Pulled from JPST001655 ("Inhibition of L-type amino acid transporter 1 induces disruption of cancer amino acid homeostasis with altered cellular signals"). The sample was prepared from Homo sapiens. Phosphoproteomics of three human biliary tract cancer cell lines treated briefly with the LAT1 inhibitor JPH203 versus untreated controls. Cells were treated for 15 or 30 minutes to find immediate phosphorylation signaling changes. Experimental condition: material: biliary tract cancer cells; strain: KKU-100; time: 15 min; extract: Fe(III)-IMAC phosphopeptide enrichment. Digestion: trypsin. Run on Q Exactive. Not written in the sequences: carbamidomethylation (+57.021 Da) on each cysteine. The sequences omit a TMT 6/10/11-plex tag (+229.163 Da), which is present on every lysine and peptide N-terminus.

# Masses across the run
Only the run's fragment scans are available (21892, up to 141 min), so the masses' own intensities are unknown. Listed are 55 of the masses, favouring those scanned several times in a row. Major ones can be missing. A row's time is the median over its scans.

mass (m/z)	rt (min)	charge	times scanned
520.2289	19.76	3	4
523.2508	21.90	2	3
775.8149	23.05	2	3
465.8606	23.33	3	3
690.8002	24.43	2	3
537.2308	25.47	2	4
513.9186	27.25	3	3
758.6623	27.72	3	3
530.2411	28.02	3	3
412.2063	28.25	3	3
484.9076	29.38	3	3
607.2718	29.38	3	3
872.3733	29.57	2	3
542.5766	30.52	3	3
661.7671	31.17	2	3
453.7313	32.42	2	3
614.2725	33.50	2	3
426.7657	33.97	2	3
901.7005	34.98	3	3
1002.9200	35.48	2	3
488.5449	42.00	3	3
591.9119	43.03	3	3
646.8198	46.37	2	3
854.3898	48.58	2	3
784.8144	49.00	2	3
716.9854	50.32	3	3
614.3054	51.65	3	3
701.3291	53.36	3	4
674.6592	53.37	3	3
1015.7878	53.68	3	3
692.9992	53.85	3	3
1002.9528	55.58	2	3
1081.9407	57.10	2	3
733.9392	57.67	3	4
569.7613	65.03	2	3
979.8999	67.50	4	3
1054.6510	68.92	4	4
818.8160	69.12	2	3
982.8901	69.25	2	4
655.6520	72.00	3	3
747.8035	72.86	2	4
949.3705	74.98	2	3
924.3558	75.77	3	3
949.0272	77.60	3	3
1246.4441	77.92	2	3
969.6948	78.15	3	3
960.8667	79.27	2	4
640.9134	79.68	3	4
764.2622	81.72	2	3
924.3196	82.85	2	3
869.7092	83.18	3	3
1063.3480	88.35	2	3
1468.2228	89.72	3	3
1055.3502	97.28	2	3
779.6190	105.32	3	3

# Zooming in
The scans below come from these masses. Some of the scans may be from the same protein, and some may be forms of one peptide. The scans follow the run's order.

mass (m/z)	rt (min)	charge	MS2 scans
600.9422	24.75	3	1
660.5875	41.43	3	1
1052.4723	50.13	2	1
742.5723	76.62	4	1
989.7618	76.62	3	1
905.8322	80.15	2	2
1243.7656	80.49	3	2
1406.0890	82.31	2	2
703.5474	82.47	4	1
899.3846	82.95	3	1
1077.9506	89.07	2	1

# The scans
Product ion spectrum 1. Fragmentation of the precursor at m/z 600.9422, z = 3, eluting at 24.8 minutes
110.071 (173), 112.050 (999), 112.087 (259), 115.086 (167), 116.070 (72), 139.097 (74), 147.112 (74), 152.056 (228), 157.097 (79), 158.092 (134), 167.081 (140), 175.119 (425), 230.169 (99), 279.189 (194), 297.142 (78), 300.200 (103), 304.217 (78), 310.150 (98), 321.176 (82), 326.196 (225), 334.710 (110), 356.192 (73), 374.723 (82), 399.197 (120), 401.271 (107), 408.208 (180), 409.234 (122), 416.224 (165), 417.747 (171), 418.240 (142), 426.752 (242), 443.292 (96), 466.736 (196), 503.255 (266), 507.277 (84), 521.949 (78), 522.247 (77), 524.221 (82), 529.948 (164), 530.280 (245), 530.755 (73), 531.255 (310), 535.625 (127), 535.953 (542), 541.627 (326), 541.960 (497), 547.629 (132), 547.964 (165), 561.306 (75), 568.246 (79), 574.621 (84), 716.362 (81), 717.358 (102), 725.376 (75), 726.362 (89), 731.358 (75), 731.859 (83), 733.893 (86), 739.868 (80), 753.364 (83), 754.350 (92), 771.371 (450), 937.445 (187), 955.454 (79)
Sequences that fit:
- GRRS(ph)PS(ph)PGNSPSGR (secure, 99%)
Peak annotations: imm(R-NH3) = 112.087 | y1-NH3 = 158.092 | y1 = 175.119 | tag ion = 230.169 | b3++ = 300.200 | b4-H3PO4++ = 334.710 | y4-NH3 = 399.197 | y4 = 416.224 | b2 = 443.292 | b6-H3PO4++ = 466.736 | y5 = 503.255 | y8-H2O = 753.364 | y8-NH3 = 754.350 | y8 = 771.371 | y10-H3PO4 = 937.445

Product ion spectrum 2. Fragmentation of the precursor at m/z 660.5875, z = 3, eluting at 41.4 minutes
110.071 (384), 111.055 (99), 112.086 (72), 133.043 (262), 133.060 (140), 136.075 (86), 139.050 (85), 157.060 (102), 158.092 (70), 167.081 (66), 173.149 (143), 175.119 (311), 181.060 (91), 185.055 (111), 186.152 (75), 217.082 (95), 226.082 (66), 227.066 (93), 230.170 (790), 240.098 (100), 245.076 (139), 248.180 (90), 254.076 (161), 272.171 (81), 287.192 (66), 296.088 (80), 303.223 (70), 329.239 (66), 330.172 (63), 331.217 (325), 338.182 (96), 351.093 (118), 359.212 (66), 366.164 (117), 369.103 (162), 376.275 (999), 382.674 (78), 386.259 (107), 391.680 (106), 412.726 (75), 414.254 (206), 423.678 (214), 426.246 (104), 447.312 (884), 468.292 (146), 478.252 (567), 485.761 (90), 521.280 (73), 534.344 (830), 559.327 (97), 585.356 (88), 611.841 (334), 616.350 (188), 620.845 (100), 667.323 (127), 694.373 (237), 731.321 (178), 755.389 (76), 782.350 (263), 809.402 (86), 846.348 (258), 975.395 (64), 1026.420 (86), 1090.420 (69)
Sequences that fit:
- TM(ox)S(ph)S(ph)DDEDCSAK (secure, 99%)
Peak annotations: imm(C(cam)) = 133.043 | tag ion = 230.170 | a1 = 303.223 | b1 = 331.217 | y1 = 376.275 | b2-CH4SO = 414.254 | y2 = 447.312 | b2 = 478.252 | y3 = 534.344 | y4 = 694.373 | y5 = 809.402

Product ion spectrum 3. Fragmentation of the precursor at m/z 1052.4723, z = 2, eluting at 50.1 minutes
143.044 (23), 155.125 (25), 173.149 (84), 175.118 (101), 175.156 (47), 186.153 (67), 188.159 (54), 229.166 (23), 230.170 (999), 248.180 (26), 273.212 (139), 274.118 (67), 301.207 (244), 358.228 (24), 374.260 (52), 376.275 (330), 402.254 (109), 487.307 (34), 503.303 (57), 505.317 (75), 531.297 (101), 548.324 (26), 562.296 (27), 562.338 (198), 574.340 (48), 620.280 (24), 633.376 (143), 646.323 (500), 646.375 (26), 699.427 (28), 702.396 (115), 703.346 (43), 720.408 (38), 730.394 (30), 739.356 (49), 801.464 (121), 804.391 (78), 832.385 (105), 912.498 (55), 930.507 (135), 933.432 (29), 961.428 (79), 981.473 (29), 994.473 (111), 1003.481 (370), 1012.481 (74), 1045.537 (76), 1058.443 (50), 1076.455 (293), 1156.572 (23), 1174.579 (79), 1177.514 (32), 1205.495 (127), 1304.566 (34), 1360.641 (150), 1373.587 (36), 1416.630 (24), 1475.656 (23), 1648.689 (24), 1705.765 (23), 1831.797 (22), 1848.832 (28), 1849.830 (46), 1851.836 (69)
Sequences that fit:
- ATEDGEEDEVS(ph)AGEK (secure, 99%)
Peak annotations: tag ion = 230.170 | a1 = 273.212 | b1 = 301.207 | a2 = 374.260 | y1 = 376.275 | b2 = 402.254 | y2-H2O = 487.307 | a3 = 503.303 | y2 = 505.317 | b3 = 531.297 | y3 = 562.338 | y4 = 633.376 | b4 = 646.323 | y5-H3PO4 = 702.396 | b5 = 703.346 | y6-H3PO4 = 801.464 | a6 = 804.391 | b6 = 832.385 | y7-H3PO4 = 930.507 | a7 = 933.432 | b7 = 961.428 | p-H3PO4++ = 1003.481 | y8-H3PO4 = 1045.537 | b8-H2O = 1058.443 | b8 = 1076.455 | y9-H3PO4 = 1174.579 | b9 = 1205.495 | b10 = 1304.566 | y11-H3PO4 = 1360.641 | b11-H3PO4 = 1373.587 | y12-H3PO4 = 1475.656 | y14-H3PO4 = 1705.765

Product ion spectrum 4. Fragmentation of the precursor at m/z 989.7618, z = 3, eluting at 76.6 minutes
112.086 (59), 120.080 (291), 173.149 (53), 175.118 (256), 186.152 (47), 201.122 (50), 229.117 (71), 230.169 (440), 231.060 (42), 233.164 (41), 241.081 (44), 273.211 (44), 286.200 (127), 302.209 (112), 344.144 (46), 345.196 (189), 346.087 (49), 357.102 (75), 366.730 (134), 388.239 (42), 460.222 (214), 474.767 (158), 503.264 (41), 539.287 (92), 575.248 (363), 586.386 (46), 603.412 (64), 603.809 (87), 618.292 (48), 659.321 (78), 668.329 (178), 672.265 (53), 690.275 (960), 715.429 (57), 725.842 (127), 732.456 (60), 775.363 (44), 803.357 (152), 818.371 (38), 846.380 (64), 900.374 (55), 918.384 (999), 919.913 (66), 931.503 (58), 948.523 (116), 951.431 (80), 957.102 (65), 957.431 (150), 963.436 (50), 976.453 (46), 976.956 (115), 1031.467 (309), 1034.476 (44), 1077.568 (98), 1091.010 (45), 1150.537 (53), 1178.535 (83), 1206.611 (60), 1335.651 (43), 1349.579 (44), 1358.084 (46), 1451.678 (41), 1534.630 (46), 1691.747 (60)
Sequences that fit:
- DDDDIDLFGS(ph)DDEEESEEAKR (secure, 99%)
Peak annotations: imm(R-NH3) = 112.086 | imm(F) = 120.080 | y1 = 175.118 | internal DI-CO = 201.122 | internal DI = 229.117 | tag ion = 230.169 | internal DD = 231.060 | y3++ = 302.209 | internal DDI = 344.144 | b1 = 345.196 | internal DDD = 346.087 | y4++ = 366.730 | b2 = 460.222 | y6++ = 474.767 | y7++ = 539.287 | b3 = 575.248 | y3-NH3 = 586.386 | y3 = 603.412 | y8++ = 603.809 | y9-H2O++ = 659.321 | y9++ = 668.329 | b4-H2O = 672.265 | b4 = 690.275 | y4-NH3 = 715.429 | y10++ = 725.842 | y4 = 732.456 | a5 = 775.363 | b5 = 803.357 | y13-H3PO4++ = 846.380 | b6-H2O = 900.374 | b6 = 918.384 | y14-H3PO4++ = 919.913 | y6-NH3 = 931.503 | y6 = 948.523 | p-H3PO4+++ = 957.102 | p-H3PO4+++ M+1 = 957.431 | y15-H3PO4++ = 976.453 | b7 = 1031.467 | y7 = 1077.568 | a8 = 1150.537 | b8 = 1178.535 | y8 = 1206.611 | y9 = 1335.651 | b12-H3PO4 = 1534.630 | y13-H3PO4 = 1691.747

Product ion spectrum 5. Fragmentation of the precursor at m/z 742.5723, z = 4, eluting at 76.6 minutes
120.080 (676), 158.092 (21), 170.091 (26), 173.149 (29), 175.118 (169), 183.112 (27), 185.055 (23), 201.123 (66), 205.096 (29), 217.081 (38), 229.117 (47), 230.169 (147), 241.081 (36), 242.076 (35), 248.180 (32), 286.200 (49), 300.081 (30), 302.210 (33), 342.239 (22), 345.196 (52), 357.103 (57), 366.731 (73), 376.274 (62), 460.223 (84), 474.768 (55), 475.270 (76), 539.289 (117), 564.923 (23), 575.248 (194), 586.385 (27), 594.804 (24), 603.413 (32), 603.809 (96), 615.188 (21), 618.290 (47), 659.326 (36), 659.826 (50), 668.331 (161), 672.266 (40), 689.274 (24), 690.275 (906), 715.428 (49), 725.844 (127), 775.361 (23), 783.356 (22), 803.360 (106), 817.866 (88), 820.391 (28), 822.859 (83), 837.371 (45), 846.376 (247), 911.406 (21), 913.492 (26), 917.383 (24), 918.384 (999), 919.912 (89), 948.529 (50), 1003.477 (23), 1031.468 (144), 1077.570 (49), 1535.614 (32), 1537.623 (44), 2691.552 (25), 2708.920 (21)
Same neutral mass as scan 4, at another charge and at about the same time. The peaks in common include that scan's y4++, y6, y6++, y7, y7++, y8++, y9++ and y10++.
Sequences that fit:
- DDDDIDLFGS(ph)DDEEESEEAKR (secure, 99%)
Peak annotations: imm(F) = 120.080 | y1-NH3 = 158.092 | y1 = 175.118 | internal DI-CO = 201.123 | internal FG = 205.096 | internal ES = 217.081 | internal DI = 229.117 | tag ion = 230.169 | y3++ = 302.210 | b1 = 345.196 | y4++ = 366.731 | b2 = 460.223 | y6++ = 474.768 | y7++ = 539.289 | b3 = 575.248 | y3-NH3 = 586.385 | y8-H2O++ = 594.804 | y3 = 603.413 | y8++ = 603.809 | y9-H2O++ = 659.326 | y9-H2O++ M+1 = 659.826 | y9++ = 668.331 | b4-H2O = 672.266 | b4 = 690.275 | y4-NH3 = 715.428 | y10++ = 725.844 | a5 = 775.361 | y11++ = 783.356 | b5 = 803.360 | y12-H3PO4++ = 817.866 | y13-H3PO4++ = 846.376 | b6 = 918.384 | y14-H3PO4++ = 919.912 | y6 = 948.529 | a7 = 1003.477 | b7 = 1031.468 | y7 = 1077.570

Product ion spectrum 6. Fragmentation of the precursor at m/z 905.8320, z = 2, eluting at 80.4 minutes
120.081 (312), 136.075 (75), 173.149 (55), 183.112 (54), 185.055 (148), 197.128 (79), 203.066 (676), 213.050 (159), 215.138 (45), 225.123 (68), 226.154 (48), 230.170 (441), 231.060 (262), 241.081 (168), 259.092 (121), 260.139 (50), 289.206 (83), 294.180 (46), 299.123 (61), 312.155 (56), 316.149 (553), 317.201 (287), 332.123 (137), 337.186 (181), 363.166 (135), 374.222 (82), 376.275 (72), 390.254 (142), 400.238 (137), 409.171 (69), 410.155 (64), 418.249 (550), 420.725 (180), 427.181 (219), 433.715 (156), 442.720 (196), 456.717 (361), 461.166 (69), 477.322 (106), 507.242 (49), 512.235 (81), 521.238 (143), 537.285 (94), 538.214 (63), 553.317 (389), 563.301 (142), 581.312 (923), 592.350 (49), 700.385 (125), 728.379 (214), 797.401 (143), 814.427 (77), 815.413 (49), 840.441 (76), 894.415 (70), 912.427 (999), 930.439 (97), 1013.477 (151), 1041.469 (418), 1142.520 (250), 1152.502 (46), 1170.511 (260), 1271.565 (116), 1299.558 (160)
Sequences that fit:
- STYFS(ph)DEEELS(ph)D (secure, 99%)
Peak annotations: imm(F) = 120.081 | imm(Y) = 136.075 | y2-H3PO4 = 203.066 | tag ion = 230.170 | internal EE-H2O = 241.081 | internal EE = 259.092 | a1 = 289.206 | y3-H3PO4 = 316.149 | b1 = 317.201 | a2 = 390.254 | b2-H2O = 400.238 | b2 = 418.249 | a3 = 553.317 | b3-H2O = 563.301 | b3 = 581.312 | a4 = 700.385 | b4 = 728.379 | b5-H3PO4 = 797.401 | b6-H3PO4 = 912.427 | b7-H3PO4 = 1041.469 | b8-H3PO4 = 1170.511 | b9-H3PO4 = 1299.558

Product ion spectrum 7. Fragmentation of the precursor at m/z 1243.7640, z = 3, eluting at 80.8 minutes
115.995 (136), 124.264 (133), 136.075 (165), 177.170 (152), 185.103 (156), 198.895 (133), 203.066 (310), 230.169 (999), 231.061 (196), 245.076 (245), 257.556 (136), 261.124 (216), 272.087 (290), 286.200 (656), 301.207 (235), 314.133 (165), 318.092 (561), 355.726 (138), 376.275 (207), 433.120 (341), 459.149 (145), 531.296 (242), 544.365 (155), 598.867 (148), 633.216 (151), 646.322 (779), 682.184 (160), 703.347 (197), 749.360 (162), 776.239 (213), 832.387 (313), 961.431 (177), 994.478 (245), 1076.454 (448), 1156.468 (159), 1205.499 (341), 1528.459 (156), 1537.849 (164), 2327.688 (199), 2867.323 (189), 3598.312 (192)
Against scan 3, the neutral mass is about 1625.34 Da heavier. The peaks in common include scan 3's b1, b3, b4, b5, b6, b7, b8 and b9.
Sequences that fit:
- ATEDGEEDEVS(ph)AGEKEQDS(ph)DES(ph)YDDS(ph)D (uncertain, 60%)
- ATEDGEEDEVS(ph)AGEKEQDS(ph)DESY(ph)DDS(ph)D (outside chance, 10%)
- ATEDGEEDEVS(ph)AGEKEQDS(ph)DES(ph)Y(ph)DDSD (outside chance, 10%)
- ATEDGEEDEVS(ph)AGEKEQDSDES(ph)Y(ph)DDS(ph)D (outside chance, 5%)
Peak annotations for the leading candidate: imm(Y) = 136.075 | y2-H3PO4 = 203.066 | tag ion = 230.169 | internal DD = 231.061 | internal ED = 245.076 | b1 = 301.207 | y3-H3PO4 = 318.092 | y4-H3PO4 = 433.120 | b3 = 531.296 | b4 = 646.322 | b5 = 703.347 | b6 = 832.387 | b7 = 961.431 | b15-H3PO4++ = 994.478 | b8 = 1076.454 | b9 = 1205.499

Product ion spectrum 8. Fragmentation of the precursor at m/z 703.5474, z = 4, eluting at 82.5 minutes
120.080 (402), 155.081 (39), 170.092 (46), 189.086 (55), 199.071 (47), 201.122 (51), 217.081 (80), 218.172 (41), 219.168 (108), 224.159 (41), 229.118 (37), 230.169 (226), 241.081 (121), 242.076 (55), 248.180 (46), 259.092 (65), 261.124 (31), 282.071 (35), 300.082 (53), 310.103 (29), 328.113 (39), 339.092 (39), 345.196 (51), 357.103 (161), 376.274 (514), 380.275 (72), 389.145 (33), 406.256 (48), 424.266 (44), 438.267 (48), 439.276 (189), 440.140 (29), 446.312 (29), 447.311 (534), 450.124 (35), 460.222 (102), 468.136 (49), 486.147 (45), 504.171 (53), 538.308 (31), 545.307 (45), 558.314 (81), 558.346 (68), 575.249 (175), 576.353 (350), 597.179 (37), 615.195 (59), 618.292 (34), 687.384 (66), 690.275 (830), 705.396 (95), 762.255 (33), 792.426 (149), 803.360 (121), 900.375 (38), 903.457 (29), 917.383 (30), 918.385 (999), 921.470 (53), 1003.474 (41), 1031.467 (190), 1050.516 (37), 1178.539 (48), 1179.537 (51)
Compared with scan 5, this peptide measures about 156.10 Da lighter. Recurring here: scan 5's b1, b2, b3, b4, b5, b6 and b7. Shifted by that mass, divided by the ion's charge: scan 5's y3 to 447.311 (y2 here), y3++ to 224.159 (y2++ here), y6 to 792.426 (y5 here), y7 to 921.470 (y6 here).
Sequences that fit:
- DDDDIDLFGS(ph)DDEEESEEAK (secure, 99%)
Peak annotations: imm(F) = 120.080 | internal ES-CO = 189.086 | internal ES-H2O = 199.071 | internal DI-CO = 201.122 | internal ES = 217.081 | y2++ = 224.159 | internal DI = 229.118 | tag ion = 230.169 | internal EE-H2O = 241.081 | internal EE = 259.092 | b1 = 345.196 | y1 = 376.274 | y2 = 447.311 | b2 = 460.222 | y3-H2O = 558.346 | b3 = 575.249 | y3 = 576.353 | y4-H2O = 687.384 | b4 = 690.275 | y4 = 705.396 | y5 = 792.426 | b5 = 803.360 | b6-H2O = 900.375 | y6-H2O = 903.457 | b6 = 918.385 | y6 = 921.470 | a7 = 1003.474 | b7 = 1031.467 | y7 = 1050.516 | b8 = 1178.539 | b8 M+1 = 1179.537

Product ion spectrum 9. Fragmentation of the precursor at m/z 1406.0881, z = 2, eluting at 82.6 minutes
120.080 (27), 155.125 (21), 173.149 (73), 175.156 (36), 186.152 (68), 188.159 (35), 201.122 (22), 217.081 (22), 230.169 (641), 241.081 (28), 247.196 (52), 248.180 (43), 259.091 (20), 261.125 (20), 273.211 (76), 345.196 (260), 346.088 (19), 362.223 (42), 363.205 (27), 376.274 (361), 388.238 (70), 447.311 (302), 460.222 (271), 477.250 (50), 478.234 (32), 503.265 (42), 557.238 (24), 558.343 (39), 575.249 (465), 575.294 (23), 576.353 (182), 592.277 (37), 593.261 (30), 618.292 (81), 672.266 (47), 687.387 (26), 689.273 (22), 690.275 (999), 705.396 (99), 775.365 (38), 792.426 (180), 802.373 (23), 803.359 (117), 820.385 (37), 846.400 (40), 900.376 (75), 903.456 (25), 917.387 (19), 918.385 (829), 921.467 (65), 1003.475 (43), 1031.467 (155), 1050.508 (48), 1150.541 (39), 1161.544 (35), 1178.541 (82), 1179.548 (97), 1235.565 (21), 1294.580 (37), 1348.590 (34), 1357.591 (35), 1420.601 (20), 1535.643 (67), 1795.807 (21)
The same neutral mass as scan 8, in a different charge state and at about the same time. Shared peaks include that scan's b8, y1, y2, y3, y4, y5, y6 and y7.
Sequences that fit:
- DDDDIDLFGS(ph)DDEEESEEAK (secure, 99%)
Peak annotations: imm(F) = 120.080 | internal ES = 217.081 | tag ion = 230.169 | internal EE-H2O = 241.081 | internal EE = 259.091 | b1 = 345.196 | internal DDD = 346.088 | y1 = 376.274 | y2 = 447.311 | b2 = 460.222 | b3-H2O = 557.238 | y3-H2O = 558.343 | b3 = 575.249 | y3 = 576.353 | b4-H2O = 672.266 | y4-H2O = 687.387 | b4 = 690.275 | y4 = 705.396 | a5 = 775.365 | y5 = 792.426 | b5 = 803.359 | b6-H2O = 900.376 | y6-H2O = 903.456 | b6 = 918.385 | y6 = 921.467 | a7 = 1003.475 | b7 = 1031.467 | y7 = 1050.508 | a8 = 1150.541 | y8-H2O = 1161.544 | b8 = 1178.541 | y8 = 1179.548 | b9 = 1235.565 | y9 = 1294.580 | y12-H3PO4 = 1535.643 | y14-H3PO4 = 1795.807

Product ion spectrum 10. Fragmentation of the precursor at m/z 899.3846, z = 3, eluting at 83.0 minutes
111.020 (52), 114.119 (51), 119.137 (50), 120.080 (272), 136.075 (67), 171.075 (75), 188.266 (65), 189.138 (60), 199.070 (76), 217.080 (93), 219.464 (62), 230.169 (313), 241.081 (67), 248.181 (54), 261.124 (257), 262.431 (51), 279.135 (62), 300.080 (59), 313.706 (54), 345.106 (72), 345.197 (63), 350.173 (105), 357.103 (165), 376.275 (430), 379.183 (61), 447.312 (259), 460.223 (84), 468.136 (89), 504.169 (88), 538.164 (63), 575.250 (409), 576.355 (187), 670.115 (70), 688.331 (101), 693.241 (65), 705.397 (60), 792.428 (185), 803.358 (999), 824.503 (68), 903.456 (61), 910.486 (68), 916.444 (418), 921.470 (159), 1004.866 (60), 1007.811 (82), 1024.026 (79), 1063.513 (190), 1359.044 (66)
Relative to scan 8, this peptide measures about 115.03 Da lighter. Shared peaks include scan 8's b2, b3, y1, y2, y3, y4, y5 and y6. Moved by the same mass: scan 8's b5 to 688.331 (b4 here), b6 to 803.358 (b5 here), b7 to 916.444 (b6 here), b8 to 1063.513 (b7 here).
Sequences that fit:
- DDDIDLFGS(ph)DDEEESEEAK (secure, 99%)
Peak annotations: imm(F) = 120.080 | internal ES-H2O = 199.070 | internal ES = 217.080 | tag ion = 230.169 | b1 = 345.197 | y1 = 376.275 | y2 = 447.312 | b2 = 460.223 | b3 = 575.250 | y3 = 576.355 | b4 = 688.331 | y4 = 705.397 | y5 = 792.428 | b5 = 803.358 | y6-H2O = 903.456 | b6 = 916.444 | y6 = 921.470 | b7 = 1063.513

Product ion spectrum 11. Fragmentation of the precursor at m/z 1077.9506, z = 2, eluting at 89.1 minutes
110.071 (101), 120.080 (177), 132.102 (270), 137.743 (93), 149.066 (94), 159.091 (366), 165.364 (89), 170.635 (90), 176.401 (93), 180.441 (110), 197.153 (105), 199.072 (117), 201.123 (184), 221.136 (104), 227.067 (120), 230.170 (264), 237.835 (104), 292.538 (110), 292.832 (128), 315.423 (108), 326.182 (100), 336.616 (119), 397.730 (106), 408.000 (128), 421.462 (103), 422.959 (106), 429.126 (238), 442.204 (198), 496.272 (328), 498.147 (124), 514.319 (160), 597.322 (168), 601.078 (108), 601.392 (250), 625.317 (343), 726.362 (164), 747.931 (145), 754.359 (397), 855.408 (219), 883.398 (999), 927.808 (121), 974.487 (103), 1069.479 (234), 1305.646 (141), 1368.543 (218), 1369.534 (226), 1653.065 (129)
Sequences that fit:
- HEEEEWTDDDLVES(ph)L (probable, 95%)
Peak annotations: imm(H) = 110.071 | y1 = 132.102 | imm(W) = 159.091 | y2-H3PO4 = 201.123 | tag ion = 230.170 | b2 = 496.272 | a3 = 597.322 | b3 = 625.317 | a4 = 726.362 | b4 = 754.359 | a5 = 855.408 | b5 = 883.398 | b6 = 1069.479

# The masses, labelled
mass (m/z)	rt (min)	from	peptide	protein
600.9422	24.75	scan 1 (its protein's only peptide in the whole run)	GRRS(ph)PS(ph)PGNSPSGR	MAP3K1 (rests on one peptide)
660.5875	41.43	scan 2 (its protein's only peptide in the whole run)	TM(ox)S(ph)S(ph)DDEDCSAK	INTS10 (rests on one peptide)
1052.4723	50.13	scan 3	ATEDGEEDEVS(ph)AGEK	FANCD2
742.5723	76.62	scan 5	DDDDIDLFGS(ph)DDEEESEEAKR	EEF1B2
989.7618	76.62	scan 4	DDDDIDLFGS(ph)DDEEESEEAKR	EEF1B2
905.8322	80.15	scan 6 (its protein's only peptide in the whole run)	STYFS(ph)DEEELS(ph)D	ZCRB1 (rests on one peptide)
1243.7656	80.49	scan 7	ATEDGEEDEVS(ph)AGEKEQDS(ph)DES(ph)YDDS(ph)D (site uncertain)	FANCD2
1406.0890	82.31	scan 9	DDDDIDLFGS(ph)DDEEESEEAK	EEF1B2
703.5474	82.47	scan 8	DDDDIDLFGS(ph)DDEEESEEAK	EEF1B2
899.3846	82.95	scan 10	DDDIDLFGS(ph)DDEEESEEAK	EEF1B2
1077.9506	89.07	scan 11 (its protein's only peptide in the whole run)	HEEEEWTDDDLVES(ph)L	CCNH (rests on one peptide)

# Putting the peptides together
- Scans 3 and 7: 2 peptides of Fanconi anemia group D2 protein (FANCD2, Q9BXW9). These scans cover residues 1425-1451 of its 1451 residues.
- Scans 4, 5, 8, 9 and 10: 3 peptides of Elongation factor 1-beta (EEF1B2, P24534). These scans cover residues 97-117 of its 225 residues.